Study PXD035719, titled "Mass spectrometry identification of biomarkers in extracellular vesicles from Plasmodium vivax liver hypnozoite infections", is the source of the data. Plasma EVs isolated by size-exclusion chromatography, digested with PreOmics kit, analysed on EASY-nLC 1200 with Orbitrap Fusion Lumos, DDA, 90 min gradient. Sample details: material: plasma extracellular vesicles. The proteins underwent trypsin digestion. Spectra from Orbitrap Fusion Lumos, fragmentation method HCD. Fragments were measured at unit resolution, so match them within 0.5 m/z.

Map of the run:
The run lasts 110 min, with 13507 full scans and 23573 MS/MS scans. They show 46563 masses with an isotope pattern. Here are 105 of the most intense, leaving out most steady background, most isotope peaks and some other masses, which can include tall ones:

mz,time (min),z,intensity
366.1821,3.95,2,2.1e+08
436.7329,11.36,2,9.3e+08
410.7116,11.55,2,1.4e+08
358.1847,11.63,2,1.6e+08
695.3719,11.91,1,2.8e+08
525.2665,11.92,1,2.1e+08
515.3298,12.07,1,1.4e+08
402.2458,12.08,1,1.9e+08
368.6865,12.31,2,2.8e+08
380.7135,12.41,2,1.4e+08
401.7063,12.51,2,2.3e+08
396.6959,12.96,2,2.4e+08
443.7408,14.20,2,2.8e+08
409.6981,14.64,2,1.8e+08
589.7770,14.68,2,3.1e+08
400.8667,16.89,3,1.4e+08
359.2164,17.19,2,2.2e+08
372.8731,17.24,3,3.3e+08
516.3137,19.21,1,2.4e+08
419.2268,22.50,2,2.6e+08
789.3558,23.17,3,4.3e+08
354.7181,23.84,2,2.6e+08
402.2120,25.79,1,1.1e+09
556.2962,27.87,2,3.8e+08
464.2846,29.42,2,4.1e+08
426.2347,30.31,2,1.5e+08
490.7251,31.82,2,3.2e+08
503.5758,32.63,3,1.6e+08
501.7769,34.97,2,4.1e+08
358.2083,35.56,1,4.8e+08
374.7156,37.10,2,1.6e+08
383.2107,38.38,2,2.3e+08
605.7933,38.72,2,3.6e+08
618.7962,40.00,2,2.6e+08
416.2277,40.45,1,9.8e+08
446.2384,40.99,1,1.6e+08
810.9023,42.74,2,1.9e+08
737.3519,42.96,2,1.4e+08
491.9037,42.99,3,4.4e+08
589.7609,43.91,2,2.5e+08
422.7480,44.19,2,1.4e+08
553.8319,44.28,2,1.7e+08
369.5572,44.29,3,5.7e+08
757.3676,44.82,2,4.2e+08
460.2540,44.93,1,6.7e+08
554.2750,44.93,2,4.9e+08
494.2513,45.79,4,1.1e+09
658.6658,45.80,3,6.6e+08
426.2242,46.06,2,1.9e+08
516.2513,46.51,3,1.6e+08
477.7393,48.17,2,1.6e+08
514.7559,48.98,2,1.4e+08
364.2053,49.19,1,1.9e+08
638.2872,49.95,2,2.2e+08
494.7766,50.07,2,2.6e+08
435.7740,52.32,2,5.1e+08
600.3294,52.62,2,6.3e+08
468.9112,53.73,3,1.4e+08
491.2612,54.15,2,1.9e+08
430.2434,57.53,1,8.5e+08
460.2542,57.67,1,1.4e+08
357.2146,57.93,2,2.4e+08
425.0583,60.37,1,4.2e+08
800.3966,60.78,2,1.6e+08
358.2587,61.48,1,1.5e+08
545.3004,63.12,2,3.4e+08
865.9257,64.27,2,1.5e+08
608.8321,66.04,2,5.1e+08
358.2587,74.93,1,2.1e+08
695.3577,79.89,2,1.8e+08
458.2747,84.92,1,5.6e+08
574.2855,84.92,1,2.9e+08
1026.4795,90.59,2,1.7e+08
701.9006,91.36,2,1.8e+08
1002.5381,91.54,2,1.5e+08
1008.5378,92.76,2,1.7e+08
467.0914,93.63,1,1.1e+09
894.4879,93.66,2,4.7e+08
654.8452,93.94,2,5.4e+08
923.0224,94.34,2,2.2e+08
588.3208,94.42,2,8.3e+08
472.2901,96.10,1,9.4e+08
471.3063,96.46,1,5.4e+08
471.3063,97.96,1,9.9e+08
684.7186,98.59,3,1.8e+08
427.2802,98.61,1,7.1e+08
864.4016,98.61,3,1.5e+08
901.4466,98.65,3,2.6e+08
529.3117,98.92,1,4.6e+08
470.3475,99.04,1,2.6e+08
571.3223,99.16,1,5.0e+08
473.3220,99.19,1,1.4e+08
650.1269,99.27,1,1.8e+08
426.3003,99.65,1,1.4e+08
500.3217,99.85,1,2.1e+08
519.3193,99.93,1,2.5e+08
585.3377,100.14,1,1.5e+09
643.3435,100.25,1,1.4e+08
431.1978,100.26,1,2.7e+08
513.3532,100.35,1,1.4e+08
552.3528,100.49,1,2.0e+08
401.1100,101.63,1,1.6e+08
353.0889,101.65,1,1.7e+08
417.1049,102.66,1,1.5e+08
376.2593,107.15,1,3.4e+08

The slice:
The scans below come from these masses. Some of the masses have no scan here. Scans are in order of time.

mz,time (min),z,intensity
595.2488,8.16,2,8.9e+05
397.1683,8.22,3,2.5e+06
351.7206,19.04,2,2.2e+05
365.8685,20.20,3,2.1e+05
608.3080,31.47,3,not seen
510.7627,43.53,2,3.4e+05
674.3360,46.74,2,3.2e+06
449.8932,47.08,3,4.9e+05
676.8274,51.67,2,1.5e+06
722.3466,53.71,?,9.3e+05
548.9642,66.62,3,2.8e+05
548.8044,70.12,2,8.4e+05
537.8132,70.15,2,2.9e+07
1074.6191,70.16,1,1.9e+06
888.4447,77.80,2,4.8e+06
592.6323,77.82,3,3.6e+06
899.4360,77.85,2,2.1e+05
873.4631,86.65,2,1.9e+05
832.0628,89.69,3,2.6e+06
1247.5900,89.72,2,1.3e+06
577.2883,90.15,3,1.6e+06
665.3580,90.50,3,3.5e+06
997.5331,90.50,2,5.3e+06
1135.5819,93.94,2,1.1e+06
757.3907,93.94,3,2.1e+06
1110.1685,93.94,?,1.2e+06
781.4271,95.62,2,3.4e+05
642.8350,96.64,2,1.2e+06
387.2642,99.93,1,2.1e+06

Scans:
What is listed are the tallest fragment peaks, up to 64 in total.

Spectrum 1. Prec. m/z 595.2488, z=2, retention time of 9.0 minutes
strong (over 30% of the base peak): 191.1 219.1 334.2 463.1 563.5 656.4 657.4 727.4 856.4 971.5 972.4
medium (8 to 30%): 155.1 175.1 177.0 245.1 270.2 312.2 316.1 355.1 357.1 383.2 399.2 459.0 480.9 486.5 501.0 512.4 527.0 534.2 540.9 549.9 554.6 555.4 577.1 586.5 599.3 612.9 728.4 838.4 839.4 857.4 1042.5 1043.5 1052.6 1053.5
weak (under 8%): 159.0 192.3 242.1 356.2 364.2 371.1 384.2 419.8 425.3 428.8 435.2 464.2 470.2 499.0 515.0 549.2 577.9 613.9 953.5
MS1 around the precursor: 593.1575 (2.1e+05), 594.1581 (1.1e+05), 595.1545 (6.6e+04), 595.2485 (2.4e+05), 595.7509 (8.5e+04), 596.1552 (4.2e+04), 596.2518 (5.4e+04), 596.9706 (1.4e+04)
What each peak is:
- 656.4: y6
- 727.4: y7
- 971.5: y9
- 219.1: b2
- 191.1: a2
- 856.4: y8
- 334.2: b3
- 972.4: y9 M+1
- 657.4: y6 M+1
- 463.1: b4
- 175.1: y1
- 586.5: precursor-H2O^2+
- 857.4: y8 M+1
- 383.2: y3
- 728.4: y7 M+1
- 599.3: y5
- 316.1: b3-H2O
- 1042.5: y10
- 512.4: y4
- 312.2: y2
- 534.2: b5
- 838.4: y8-H2O
- 486.5: y9^2+
- 1043.5: y10 M+1
- 435.2: a4
- 428.8: y8^2+
- 953.5: y9-H2O
- 419.8: y8-H2O^2+
- 464.2: b4 M+1
- 364.2: y7^2+
- 384.2: y3 M+1
Assignment: M(ox)ADEAGSEAHR
Confidence in the match: almost certain, 99%

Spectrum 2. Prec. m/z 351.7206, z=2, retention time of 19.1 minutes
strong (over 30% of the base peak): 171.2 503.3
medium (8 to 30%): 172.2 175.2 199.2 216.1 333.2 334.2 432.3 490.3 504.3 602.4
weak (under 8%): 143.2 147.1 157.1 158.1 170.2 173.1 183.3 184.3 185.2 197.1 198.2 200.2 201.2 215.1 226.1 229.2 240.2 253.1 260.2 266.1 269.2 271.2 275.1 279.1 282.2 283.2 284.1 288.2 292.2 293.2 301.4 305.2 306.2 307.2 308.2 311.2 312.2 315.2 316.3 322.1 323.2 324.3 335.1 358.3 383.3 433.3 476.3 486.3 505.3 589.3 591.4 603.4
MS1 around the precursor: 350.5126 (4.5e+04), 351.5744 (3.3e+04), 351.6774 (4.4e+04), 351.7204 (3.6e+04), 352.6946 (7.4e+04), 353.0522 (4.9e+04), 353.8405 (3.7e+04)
What each peak is:
- 503.3: y5
- 171.2: a2
- 504.3: y5 M+1
- 602.4: y6
- 199.2: b2
- 175.2: y1
- 432.3: y4
- 158.1: y1-NH3
- 603.4: y6 M+1
- 271.2: y2-NH3
- 486.3: y5-NH3
- 288.2: y2
- 433.3: y4 M+1
- 157.1: y1-H2O
- 358.3: y3-NH3
Assignment: VVAGSLR as its M+1 isotope
Confidence in the match: almost certain, 98%

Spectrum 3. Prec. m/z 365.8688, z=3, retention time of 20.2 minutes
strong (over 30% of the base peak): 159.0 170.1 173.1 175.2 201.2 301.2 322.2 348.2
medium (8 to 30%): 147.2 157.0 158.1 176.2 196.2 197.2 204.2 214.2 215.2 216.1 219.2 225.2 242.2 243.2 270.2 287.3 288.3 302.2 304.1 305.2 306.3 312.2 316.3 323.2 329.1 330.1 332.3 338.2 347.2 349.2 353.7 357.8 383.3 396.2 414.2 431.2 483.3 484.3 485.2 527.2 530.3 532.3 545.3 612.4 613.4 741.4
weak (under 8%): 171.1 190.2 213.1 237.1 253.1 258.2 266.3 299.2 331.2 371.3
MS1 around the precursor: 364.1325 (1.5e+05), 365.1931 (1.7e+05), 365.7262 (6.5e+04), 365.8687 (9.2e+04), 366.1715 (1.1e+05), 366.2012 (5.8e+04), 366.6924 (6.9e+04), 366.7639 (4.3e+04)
What each peak is:
- 175.2: y1
- 348.2: b6-H2O^2+
- 484.3: y4 or b4
- 312.2: y2
- 741.4: y6
- 242.2: b2
- 612.4: y5 or b5
- 383.3: y3
- 225.2: b2-NH3
- 158.1: y1-NH3
- 214.2: a2
- 371.3: y6^2+
Assignment: LQIEQTAHR
Confidence in the match: almost certain, 99%

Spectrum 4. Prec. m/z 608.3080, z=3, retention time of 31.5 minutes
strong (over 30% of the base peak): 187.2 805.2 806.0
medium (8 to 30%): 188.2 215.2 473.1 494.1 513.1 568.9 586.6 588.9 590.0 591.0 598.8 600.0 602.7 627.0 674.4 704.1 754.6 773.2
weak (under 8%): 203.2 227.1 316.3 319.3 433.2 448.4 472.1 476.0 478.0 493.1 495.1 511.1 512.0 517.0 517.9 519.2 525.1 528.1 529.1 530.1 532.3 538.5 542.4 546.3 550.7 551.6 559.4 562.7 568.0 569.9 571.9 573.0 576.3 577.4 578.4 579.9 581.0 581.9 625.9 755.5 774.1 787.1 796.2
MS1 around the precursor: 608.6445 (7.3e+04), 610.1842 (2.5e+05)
What each peak is:
- 805.2: y14^2+
- 187.2: a2
- 215.2: b2
- 704.1: y12^2+
- 754.6: y13^2+
- 602.7: precursor-H2O^3+
- 588.9: y10^2+
- 674.4: y6
- 316.3: b3
- 448.4: y4
- 319.3: y3
- 532.3: y9^2+
Assignment: TITTTEIM(ox)NKPEETAK
Confidence in the match: almost certain, 98%

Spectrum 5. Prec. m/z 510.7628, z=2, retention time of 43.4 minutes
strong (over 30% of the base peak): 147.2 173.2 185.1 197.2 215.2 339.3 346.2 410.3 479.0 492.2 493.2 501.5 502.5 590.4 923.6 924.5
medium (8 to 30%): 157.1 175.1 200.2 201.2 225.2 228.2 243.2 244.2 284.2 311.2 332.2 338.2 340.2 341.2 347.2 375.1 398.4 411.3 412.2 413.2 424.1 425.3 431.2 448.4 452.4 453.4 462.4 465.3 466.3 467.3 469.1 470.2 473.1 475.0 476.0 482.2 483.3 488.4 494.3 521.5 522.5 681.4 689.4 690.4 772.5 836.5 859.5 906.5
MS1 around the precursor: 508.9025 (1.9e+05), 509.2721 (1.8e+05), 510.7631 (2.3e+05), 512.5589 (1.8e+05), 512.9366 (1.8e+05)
What each peak is:
- 923.6: y8
- 147.2: y1
- 501.5: precursor-H2O^2+
- 590.4: y5
- 185.1: b2
- 924.5: y8 M+1
- 689.4: y6
- 157.1: a2
- 836.5: y7
- 431.2: b4
- 470.2: b5-H2O
- 228.2: y2-H2O
- 332.2: b3
- 488.4: b5
- 906.5: y8-NH3
- 462.4: y8^2+
- 690.4: y6 M+1
Assignment: PSM(ox)VGWTVK
Confidence in the match: almost certain, 99%

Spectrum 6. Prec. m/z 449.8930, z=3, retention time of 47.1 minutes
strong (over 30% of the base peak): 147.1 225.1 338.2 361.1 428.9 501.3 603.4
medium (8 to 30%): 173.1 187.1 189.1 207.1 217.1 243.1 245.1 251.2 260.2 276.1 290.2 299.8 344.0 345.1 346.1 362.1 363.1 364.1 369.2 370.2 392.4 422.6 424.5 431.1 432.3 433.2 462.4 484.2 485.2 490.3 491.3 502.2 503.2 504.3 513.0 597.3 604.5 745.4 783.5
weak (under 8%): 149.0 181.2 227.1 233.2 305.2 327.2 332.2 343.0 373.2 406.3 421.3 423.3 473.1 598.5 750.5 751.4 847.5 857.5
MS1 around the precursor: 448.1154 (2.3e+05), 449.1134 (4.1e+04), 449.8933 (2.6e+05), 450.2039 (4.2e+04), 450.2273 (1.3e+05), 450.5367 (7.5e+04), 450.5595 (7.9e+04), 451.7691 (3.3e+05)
What each peak is:
- 501.3: b4
- 603.4: y5
- 225.1: b2
- 361.1: y3
- 147.1: y1
- 338.2: b3
- 502.2: b4 M+1
- 490.3: y4
- 424.5: y7^2+
- 251.2: b4^2+
- 299.8: b5^2+
- 604.5: y5 M+1
- 745.4: b6
- 207.1: b2-H2O
- 260.2: y2
- 491.3: y4 M+1
- 181.2: y3^2+
- 847.5: y7
- 750.5: y6
- 373.2: b6^2+
Assignment: HSLM(diox)PM(ox)LETLK
Confidence in the match: highly likely, 90%

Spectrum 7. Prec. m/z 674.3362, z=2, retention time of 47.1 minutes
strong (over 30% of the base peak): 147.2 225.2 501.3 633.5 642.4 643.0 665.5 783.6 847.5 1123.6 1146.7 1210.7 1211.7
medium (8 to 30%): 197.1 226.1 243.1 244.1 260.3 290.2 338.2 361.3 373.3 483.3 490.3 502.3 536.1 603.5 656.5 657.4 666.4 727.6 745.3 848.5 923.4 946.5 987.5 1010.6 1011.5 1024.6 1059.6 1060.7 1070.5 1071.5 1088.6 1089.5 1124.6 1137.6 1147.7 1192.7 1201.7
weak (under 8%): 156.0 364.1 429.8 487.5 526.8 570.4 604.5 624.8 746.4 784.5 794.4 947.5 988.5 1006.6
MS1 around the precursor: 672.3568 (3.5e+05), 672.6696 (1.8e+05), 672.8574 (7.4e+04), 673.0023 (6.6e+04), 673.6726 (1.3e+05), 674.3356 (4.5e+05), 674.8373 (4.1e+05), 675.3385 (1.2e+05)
The same neutral mass as scan 6, at another charge and at about the same time. Recurring here: scan 6's b6, b6^2+, y1, y2, y3, y4, y5 and y7.
What each peak is:
- 665.5: precursor-H2O^2+
- 225.2: b2
- 1210.7: y10
- 501.3: b4
- 1211.7: y10 M+1
- 1123.6: y9
- 147.2: y1
- 847.5: y7
- 260.3: y2
- 361.3: y3
- 1124.6: y9 M+1
- 848.5: y7 M+1
- 1010.6: y8
- 1088.6: b9
- 745.3: b6
- 373.3: b6^2+
- 338.2: b3
- 987.5: b8
- 490.3: y4
- 1070.5: b9-H2O
- 502.3: b4 M+1
- 603.5: y5
- 1089.5: b9 M+1
- 1011.5: y8 M+1
- 197.1: a2
- 1192.7: y10-H2O
- 1201.7: b10
- 483.3: b4-H2O
- 243.1: y2-NH3
- 746.4: b6 M+1
- 429.8: b7^2+
- 570.4: a5
- 988.5: b8 M+1
Assignment: HSLM(diox)PM(ox)LETLK
Confidence in the match: more likely than not, 80%
Close rivals: HSLM(diox)P(ox)MLETLK (less likely, 5%)
Too few site-determining ions to place the modification firmly.

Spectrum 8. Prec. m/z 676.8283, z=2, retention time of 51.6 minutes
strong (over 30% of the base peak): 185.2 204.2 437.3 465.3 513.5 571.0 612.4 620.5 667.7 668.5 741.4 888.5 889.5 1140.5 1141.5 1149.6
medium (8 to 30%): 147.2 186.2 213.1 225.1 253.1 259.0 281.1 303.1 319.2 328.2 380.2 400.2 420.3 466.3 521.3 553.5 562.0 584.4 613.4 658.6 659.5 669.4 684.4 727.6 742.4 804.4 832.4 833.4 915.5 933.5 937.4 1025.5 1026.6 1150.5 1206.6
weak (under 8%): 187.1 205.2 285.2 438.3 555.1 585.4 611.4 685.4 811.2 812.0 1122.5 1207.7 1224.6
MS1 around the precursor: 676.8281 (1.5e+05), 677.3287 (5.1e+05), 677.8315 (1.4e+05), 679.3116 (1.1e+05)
What each peak is:
- 204.2: y2
- 571.0: y10^2+
- 888.5: y8
- 741.4: y7
- 513.5: y9^2+
- 185.2: a2
- 1140.5: y10
- 612.4: b5
- 1149.6: b10
- 620.5: y11^2+
- 465.3: b4
- 667.7: precursor-H2O^2+
- 889.5: y8 M+1
- 1141.5: y10 M+1
- 437.3: a4
- 1150.5: b10 M+1
- 584.4: a5
- 742.4: y7 M+1
- 319.2: y3
- 1025.5: y9
- 420.3: y4
- 213.1: b2
- 521.3: y5
- 562.0: y10-H2O^2+
- 832.4: b7
- 147.2: y1
- 613.4: b5 M+1
- 1026.6: y9 M+1
- 684.4: y6
- 915.5: b8-H2O
- 833.4: b7 M+1
- 1206.6: b11
- 933.5: b8
- 328.2: b3
- 466.3: b4 M+1
- 669.4: b6
- 1207.7: b11 M+1
- 1122.5: y10-H2O
- 611.4: y11-H2O^2+
Assignment: LVDHFGYTTDGK
Confidence in the match: almost certain, 99%

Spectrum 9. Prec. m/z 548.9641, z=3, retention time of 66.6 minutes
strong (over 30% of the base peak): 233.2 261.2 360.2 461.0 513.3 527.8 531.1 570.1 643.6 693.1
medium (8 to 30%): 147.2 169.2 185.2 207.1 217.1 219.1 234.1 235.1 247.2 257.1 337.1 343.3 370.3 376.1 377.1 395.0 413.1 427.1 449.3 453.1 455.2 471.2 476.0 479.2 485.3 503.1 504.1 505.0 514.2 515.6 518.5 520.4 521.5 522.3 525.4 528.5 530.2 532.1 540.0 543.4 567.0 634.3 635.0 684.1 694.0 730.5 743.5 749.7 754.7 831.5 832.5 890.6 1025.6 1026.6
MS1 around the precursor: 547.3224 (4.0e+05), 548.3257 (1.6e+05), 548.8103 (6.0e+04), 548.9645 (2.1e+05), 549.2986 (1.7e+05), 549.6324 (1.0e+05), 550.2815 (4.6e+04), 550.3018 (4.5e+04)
What each peak is:
- 693.1: y12^2+
- 643.6: y11^2+
- 233.2: a2
- 513.3: y9^2+
- 360.2: b3
- 261.2: b2
- 570.1: y10^2+
- 831.5: y7
- 749.7: y13^2+
- 147.2: y1
- 730.5: y6
- 1025.6: y9
- 832.5: y7 M+1
- 370.3: y3-H2O
- 515.6: b9^2+
Assignment: M(ox)LVFLGHTNVEQIK
Confidence in the match: almost certain, 99%

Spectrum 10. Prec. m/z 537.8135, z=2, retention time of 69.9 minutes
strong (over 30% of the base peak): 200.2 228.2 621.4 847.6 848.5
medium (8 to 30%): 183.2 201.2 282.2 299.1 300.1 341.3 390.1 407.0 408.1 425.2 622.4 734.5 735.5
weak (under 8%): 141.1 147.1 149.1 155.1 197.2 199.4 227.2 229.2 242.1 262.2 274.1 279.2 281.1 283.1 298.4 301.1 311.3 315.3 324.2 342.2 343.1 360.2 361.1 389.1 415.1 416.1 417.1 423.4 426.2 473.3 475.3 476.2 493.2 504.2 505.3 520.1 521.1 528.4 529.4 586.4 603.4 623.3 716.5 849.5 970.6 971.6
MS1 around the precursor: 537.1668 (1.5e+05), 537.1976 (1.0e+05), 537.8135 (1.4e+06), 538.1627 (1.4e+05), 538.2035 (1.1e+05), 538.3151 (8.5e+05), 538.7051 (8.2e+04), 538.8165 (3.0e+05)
What each peak is:
- 200.2: a2
- 847.6: y7
- 621.4: y5
- 228.2: b2
- 848.5: y7 M+1
- 734.5: y6
- 622.4: y5 M+1
- 341.3: b3
- 425.2: y3
- 735.5: y6 M+1
- 324.2: b3-NH3
- 603.4: y5-H2O
- 262.2: y2
- 426.2: y3 M+1
- 311.3: y5^2+
- 716.5: y6-H2O
- 147.1: y1
Assignment: NIILPVYDK
Confidence in the match: almost certain, 99%

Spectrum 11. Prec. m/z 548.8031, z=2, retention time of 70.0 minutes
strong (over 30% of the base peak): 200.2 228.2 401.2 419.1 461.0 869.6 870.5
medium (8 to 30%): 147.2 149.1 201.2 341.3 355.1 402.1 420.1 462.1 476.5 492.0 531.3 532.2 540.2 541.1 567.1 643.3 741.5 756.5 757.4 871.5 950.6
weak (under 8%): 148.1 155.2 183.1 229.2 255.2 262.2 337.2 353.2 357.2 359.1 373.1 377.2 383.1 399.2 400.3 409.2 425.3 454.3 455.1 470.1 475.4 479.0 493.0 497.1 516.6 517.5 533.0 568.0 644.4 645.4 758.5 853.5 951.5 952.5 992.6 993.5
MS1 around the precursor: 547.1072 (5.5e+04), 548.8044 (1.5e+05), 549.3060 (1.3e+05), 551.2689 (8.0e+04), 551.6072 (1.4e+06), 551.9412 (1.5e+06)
What each peak is: none
Assignment: no peptide assigned

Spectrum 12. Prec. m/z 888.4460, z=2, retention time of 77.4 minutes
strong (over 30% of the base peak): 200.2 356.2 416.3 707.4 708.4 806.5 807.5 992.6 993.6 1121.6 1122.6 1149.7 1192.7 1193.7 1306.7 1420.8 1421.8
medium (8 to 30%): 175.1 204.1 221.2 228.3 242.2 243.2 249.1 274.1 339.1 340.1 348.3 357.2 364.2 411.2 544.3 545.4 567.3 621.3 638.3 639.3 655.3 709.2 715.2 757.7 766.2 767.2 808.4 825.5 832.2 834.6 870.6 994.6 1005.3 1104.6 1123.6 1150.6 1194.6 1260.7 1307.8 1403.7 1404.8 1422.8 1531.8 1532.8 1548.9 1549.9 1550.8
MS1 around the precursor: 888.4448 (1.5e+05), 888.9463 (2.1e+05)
What each peak is:
- 707.4: y6
- 992.6: y8
- 1121.6: y9
- 1421.8: y12 M+1
- 1420.8: y12
- 806.5: y7
- 993.6: y8 M+1
- 1122.6: y9 M+1
- 200.2: a2
- 1192.7: y10
- 708.4: y6 M+1
- 416.3: y4
- 1193.7: y10 M+1
- 807.5: y7 M+1
- 1306.7: y11
- 356.2: b3
- 544.3: y5
- 1548.9: y13
- 228.3: b2
- 1307.8: y11 M+1
- 1549.9: y13 M+1
- 175.1: y1
- 638.3: b6-NH3
- 1404.8: y12-NH3 M+1
- 567.3: b5-NH3
- 1403.7: y12-NH3
- 339.1: b3-NH3
- 1531.8: y13-NH3
- 357.2: b3 M+1
- 545.4: y5 M+1
- 639.3: b6-NH3 M+1
- 655.3: b6
- 1104.6: y9-NH3
Assignment: NLQNNAEWVYQGAIR
Confidence in the match: almost certain, 99%

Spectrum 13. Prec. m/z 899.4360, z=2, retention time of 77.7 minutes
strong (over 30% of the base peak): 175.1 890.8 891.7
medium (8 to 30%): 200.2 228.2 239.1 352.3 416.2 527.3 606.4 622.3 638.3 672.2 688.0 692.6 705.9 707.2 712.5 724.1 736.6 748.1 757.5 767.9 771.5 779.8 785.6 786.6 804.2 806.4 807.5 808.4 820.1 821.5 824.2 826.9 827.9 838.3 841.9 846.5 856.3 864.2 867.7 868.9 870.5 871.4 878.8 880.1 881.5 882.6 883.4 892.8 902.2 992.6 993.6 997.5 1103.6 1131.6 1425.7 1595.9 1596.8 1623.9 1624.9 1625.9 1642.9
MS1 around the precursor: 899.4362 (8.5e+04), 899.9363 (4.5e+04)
What each peak is:
- 890.8: precursor-H2O^2+
- 175.1: y1
- 992.6: y8 or b8
- 806.4: y7 or b7
- 1623.9: b14
- 707.2: y6
- 638.3: b6-NH3
- 416.2: y4
- 200.2: a2
- 1624.9: b14 M+1
- 228.2: b2
- 527.3: y5-NH3
- 1425.7: y12-NH3
Assignment: NLQNNAEWVYQGAIR + a sodium ion in place of a proton (+21.982 Da) (site open)
Confidence in the match: about even, 40%

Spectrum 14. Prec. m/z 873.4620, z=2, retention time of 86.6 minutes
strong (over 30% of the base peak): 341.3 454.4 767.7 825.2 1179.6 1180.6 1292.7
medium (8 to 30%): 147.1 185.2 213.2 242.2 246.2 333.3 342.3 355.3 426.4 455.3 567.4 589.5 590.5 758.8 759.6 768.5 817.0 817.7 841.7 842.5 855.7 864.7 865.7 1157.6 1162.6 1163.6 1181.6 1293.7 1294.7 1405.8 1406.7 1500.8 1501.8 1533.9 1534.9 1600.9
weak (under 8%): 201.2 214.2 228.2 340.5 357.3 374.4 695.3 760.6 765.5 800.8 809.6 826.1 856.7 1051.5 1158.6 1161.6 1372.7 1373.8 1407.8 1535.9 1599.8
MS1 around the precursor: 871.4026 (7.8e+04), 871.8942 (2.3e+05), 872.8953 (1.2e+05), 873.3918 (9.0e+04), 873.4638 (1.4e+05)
What each peak is:
- 1179.6: y9
- 341.3: b3
- 1180.6: y9 M+1
- 454.4: b4
- 767.7: y12^2+
- 1292.7: y10
- 1293.7: y10 M+1
- 185.2: a2
- 213.2: b2
- 147.1: y1
- 455.3: b4 M+1
- 1406.7: y11 M+1
- 1405.8: y11
- 246.2: y2
- 567.4: b5
- 817.0: y13^2+
- 864.7: precursor-H2O^2+
- 1501.8: b12 M+1
- 1500.8: b12
- 1162.6: y9-NH3
- 1534.9: y12 M+1
- 426.4: a4
- 1533.9: y12
- 228.2: y2-H2O
- 1372.7: b11
- 1161.6: y9-H2O
- 1373.8: b11 M+1
- 1599.8: b13
- 374.4: y3
- 357.3: y3-NH3
Assignment: IVQILPWEQNEQVK plus a sodium ion in place of a proton (+21.982 Da), site not determined
Confidence in the match: highly likely, 90%

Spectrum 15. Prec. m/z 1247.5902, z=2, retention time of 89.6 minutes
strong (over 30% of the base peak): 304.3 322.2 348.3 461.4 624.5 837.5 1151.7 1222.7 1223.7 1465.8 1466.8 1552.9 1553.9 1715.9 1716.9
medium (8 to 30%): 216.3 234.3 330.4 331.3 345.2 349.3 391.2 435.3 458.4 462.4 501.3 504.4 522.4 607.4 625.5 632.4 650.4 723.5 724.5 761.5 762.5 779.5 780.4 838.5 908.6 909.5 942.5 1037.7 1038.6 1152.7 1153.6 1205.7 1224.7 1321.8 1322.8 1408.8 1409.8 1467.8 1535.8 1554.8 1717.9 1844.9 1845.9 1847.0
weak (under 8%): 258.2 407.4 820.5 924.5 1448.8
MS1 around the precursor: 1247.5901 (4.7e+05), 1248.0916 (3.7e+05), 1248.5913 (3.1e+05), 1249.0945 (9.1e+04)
What each peak is:
- 624.5: y5
- 1222.7: y11
- 1552.9: y15
- 1223.7: y11 M+1
- 1553.9: y15 M+1
- 461.4: y4
- 1465.8: y14
- 348.3: y3
- 1466.8: y14 M+1
- 304.3: b3-H2O
- 1716.9: y16 M+1
- 1151.7: y10
- 1715.9: y16
- 322.2: b3
- 837.5: y7
- 908.6: y8
- 625.5: y5 M+1
- 1152.7: y10 M+1
- 1321.8: y12
- 723.5: y6
- 779.5: b7
- 1845.9: y17 M+1
- 1408.8: y13
- 234.3: y2
- 1322.8: y12 M+1
- 435.3: b4
- 1409.8: y13 M+1
- 1037.7: y9
- 1844.9: y17
- 909.5: y8 M+1
- 838.5: y7 M+1
- 462.4: y4 M+1
- 761.5: b7-H2O
- 780.4: b7 M+1
- 216.3: y2-H2O
- 1038.6: y9 M+1
- 632.4: b6-H2O
- 522.4: b5
- 331.3: y3-NH3
- 942.5: b8
- 1535.8: y15-NH3
- 1205.7: y11-NH3
- 724.5: y6 M+1
- 650.4: b6
- 504.4: b5-H2O
- 607.4: y5-NH3
- 330.4: y3-H2O
- 924.5: b8-H2O
- 407.4: a4
- 1448.8: y14-NH3
- 820.5: y7-NH3
Assignment: SSFLSQEYSGSVANEANVYLNSK
Confidence in the match: almost certain, 99%

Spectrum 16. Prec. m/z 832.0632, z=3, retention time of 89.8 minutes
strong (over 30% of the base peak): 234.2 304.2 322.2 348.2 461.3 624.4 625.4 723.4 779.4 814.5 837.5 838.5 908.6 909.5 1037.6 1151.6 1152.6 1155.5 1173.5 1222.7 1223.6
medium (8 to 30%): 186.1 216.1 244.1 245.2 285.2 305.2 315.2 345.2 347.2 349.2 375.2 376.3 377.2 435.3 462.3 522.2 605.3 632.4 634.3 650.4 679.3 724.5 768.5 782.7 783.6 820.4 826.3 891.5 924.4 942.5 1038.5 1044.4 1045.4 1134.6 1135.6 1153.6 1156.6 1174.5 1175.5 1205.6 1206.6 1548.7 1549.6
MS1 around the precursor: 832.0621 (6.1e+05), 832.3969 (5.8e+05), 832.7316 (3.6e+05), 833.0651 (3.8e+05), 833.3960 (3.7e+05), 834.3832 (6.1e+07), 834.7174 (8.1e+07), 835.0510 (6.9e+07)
Same neutral mass as scan 15, at another charge and at about the same time. Recurring here: that scan's y4, y5, y6, y7, y8, y9, y10 and y11.
What each peak is:
- 624.4: y5
- 908.6: y8
- 837.5: y7
- 1151.6: y10
- 304.2: b3-H2O
- 1222.7: y11
- 348.2: y3
- 461.3: y4
- 723.4: y6
- 322.2: b3
- 1152.6: y10 M+1
- 909.5: y8 M+1
- 1223.6: y11 M+1
- 838.5: y7 M+1
- 1037.6: y9
- 779.4: b7
- 1155.5: b11-H2O
- 1173.5: b11
- 625.4: y5 M+1
- 234.2: y2
- 435.3: b4
- 1174.5: b11 M+1
- 724.5: y6 M+1
- 1156.6: b11-H2O M+1
- 1134.6: y10-NH3
- 1205.6: y11-NH3
- 1038.5: y9 M+1
- 216.1: y2-H2O
- 942.5: b8
- 924.4: b8-H2O
- 650.4: b6
- 1135.6: y10-NH3 M+1
- 1206.6: y11-NH3 M+1
- 891.5: y8-NH3
- 522.2: b5
- 820.4: y7-NH3 or b16-H2O^2+
- 462.3: y4 M+1
- 826.3: precursor-H2O^3+
- 632.4: b6-H2O
Assignment: SSFLSQEYSGSVANEANVYLNSK
Confidence in the match: almost certain, 99%

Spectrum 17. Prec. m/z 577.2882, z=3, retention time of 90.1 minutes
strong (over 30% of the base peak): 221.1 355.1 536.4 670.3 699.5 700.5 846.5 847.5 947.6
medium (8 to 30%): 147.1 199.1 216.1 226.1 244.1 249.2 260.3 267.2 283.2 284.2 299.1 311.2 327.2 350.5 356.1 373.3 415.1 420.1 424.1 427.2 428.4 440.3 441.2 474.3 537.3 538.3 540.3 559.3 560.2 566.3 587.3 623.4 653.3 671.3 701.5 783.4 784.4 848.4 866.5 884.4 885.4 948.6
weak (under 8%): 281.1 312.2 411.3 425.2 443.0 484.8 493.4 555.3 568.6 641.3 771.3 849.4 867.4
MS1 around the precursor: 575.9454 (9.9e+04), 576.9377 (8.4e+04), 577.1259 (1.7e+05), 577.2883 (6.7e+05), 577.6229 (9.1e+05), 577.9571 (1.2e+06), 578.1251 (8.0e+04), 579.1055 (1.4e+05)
What each peak is:
- 670.3: b7
- 373.3: y3
- 147.1: y1
- 559.3: y10^2+
- 474.3: y4
- 427.2: b4
- 671.3: b7 M+1
- 587.3: y5
- 199.1: b2-H2O
Assignment: ESLPVSGEESQLTPEK
Confidence in the match: highly likely, 90%

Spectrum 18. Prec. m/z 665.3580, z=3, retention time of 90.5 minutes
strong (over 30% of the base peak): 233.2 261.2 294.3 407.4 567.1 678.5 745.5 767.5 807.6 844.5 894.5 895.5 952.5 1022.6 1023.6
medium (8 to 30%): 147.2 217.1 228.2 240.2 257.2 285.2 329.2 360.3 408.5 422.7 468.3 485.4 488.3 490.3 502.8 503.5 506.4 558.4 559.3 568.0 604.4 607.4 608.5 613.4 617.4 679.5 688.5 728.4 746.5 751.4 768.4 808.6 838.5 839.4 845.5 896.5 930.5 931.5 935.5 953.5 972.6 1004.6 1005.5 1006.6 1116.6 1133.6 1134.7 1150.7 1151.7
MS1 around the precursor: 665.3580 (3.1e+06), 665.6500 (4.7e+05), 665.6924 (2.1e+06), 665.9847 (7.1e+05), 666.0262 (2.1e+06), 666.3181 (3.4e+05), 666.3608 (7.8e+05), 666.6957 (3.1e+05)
What each peak is:
- 894.5: y8
- 261.2: b2
- 745.5: b7
- 678.5: y6
- 233.2: a2
- 1022.6: y9
- 807.6: y7
- 895.5: y8 M+1
- 407.4: y3
- 844.5: b8
- 294.3: y2
- 1023.6: y9 M+1
- 808.6: y7 M+1
- 607.4: y5
- 488.3: b4
- 679.5: y6 M+1
- 746.5: b7 M+1
- 559.3: b5
- 1133.6: y10-NH3
- 688.5: b6
- 360.3: b3
- 147.2: y1
- 1150.7: y10
- 845.5: b8 M+1
- 506.4: y4
- 1004.6: y9-H2O
- 1151.7: y10 M+1
- 408.5: y3 M+1
- 1134.7: y10-NH3 M+1
- 972.6: b9
- 608.5: y5 M+1
- 728.4: b7-NH3
Assignment: FLVQAEGVQQSEATVLFK
Confidence in the match: almost certain, 99%

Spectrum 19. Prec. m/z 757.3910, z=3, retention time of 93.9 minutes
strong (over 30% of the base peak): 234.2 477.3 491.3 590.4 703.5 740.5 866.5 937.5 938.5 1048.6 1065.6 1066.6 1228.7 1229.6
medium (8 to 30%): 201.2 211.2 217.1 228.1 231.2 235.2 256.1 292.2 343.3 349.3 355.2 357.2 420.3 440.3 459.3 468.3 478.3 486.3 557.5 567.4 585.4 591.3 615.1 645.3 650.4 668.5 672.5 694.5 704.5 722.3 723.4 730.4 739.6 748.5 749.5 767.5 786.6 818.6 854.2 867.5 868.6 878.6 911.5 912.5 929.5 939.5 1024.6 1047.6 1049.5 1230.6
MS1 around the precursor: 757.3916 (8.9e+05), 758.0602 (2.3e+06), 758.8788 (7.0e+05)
What each peak is:
- 937.5: y9
- 477.3: y5
- 590.4: y6
- 938.5: y9 M+1
- 1228.7: y11
- 866.5: y8
- 1065.6: y10
- 234.2: y2
- 703.5: y7
- 1066.6: y10 M+1
- 1048.6: y10-NH3
- 1229.6: y11 M+1
- 911.5: b10-H2O
- 867.5: y8 M+1
- 585.4: b6
- 929.5: b10
- 486.3: b5
- 478.3: y5 M+1
- 468.3: b5-H2O
- 357.2: b4
- 349.3: y3
- 591.3: y6 M+1
- 672.5: b7
- 615.1: y11^2+
- 420.3: y4
- 704.5: y7 M+1
- 567.4: b6-H2O
- 256.1: b3
- 1049.5: y10-NH3 M+1
- 228.1: a3
- 912.5: b10-H2O M+1
- 767.5: b8-H2O
- 1047.6: y10-H2O
- 459.3: y5-H2O
Assignment: AALTEVSLGSIYQAM(diox)ILGADSK
Confidence in the match: highly likely, 90%

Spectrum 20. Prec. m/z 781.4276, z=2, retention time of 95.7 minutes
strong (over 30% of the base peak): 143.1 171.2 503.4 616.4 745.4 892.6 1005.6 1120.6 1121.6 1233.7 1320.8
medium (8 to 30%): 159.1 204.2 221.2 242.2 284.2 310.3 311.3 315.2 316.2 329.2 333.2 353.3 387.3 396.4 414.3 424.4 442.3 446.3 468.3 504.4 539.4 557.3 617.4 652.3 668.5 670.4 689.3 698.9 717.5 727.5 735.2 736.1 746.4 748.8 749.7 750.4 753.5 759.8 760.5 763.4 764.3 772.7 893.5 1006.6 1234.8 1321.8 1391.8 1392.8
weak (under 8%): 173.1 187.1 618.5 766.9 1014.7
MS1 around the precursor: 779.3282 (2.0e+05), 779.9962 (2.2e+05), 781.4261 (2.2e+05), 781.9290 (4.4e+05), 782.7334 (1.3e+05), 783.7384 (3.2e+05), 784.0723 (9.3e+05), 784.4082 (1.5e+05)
What each peak is:
- 1120.6: y10
- 892.6: y8
- 171.2: b2
- 503.4: y5
- 1121.6: y10 M+1
- 745.4: y7
- 1320.8: y12
- 1005.6: y9
- 1233.7: y11
- 143.1: a2
- 616.4: y6
- 1321.8: y12 M+1
- 893.5: y8 M+1
- 204.2: y2
- 242.2: b3
- 1391.8: y13
- 1006.6: y9 M+1
- 1234.8: y11 M+1
- 329.2: b4
- 311.3: b4-H2O
- 746.4: y7 M+1
- 333.2: y3
- 424.4: b5-H2O
- 1392.8: y13 M+1
- 316.2: y3-NH3
- 504.4: y5 M+1
- 772.7: precursor-H2O^2+
- 414.3: a5
- 442.3: b5
- 315.2: y3-H2O
- 446.3: y4
- 539.4: b6-H2O
- 670.4: b7
- 557.3: b6
- 187.1: y2-NH3
Assignment: GLASLDLFEIGLEGK
Confidence in the match: almost certain, 99%

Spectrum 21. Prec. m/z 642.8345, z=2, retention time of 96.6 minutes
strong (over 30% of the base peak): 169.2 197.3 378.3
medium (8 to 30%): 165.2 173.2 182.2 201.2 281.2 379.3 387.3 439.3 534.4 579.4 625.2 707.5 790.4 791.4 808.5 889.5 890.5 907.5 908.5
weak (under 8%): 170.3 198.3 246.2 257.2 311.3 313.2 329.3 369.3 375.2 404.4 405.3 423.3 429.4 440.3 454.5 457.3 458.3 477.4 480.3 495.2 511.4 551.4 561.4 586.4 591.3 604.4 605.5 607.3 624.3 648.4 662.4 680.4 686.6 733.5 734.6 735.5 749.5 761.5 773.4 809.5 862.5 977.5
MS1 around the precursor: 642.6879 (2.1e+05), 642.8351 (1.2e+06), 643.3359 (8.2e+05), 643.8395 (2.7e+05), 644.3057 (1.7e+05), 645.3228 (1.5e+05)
What each peak is:
- 378.3: y3
- 379.3: y3 M+1
- 182.2: y1
- 907.5: b9
- 808.5: b8
- 790.4: b8-H2O
- 889.5: b9-H2O
- 173.2: a2
- 281.2: y2
- 165.2: y1-NH3
- 534.4: y5
- 439.3: b5-H2O
- 201.2: b2
- 908.5: b9 M+1
- 586.4: b6-H2O
- 809.5: b8 M+1
- 329.3: b3
- 604.4: b6
- 457.3: b5
- 429.4: a5
- 733.5: b7-H2O
- 477.4: y4
- 369.3: b4-NH3
- 311.3: b3-H2O
Assignment: TVQGAFFGVPVY
Confidence in the match: almost certain, 99%

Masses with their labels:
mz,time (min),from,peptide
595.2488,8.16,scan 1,M(ox)ADEAGSEAHR
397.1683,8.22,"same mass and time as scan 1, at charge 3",M(ox)ADEAGSEAHR
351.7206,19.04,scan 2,VVAGSLR as its M+1 isotope
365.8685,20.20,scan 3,LQIEQTAHR
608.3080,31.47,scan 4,TITTTEIM(ox)NKPEETAK
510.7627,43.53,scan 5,PSM(ox)VGWTVK
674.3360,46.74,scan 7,HSLM(diox)PM(ox)LETLK (site uncertain)
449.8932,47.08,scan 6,HSLM(diox)PM(ox)LETLK
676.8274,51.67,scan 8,LVDHFGYTTDGK
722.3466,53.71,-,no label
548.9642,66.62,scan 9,M(ox)LVFLGHTNVEQIK
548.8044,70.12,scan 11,no label
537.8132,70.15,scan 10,NIILPVYDK
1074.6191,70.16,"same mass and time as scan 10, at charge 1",NIILPVYDK
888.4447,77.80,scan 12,NLQNNAEWVYQGAIR
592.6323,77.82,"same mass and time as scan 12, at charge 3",NLQNNAEWVYQGAIR
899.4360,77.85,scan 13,"NLQNNAEWVYQGAIR, carrying a sodium ion in place of a proton (+21.982 Da) at an undetermined site (only a guess)"
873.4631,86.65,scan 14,IVQILPWEQNEQVK with a sodium ion in place of a proton (+21.982 Da) (unlocalised)
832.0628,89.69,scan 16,SSFLSQEYSGSVANEANVYLNSK
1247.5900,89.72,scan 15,SSFLSQEYSGSVANEANVYLNSK
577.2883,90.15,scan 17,ESLPVSGEESQLTPEK
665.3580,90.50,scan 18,FLVQAEGVQQSEATVLFK
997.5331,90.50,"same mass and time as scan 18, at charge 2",FLVQAEGVQQSEATVLFK
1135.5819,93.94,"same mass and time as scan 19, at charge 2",AALTEVSLGSIYQAM(diox)ILGADSK
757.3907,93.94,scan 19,AALTEVSLGSIYQAM(diox)ILGADSK
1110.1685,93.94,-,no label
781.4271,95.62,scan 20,GLASLDLFEIGLEGK
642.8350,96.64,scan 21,TVQGAFFGVPVY
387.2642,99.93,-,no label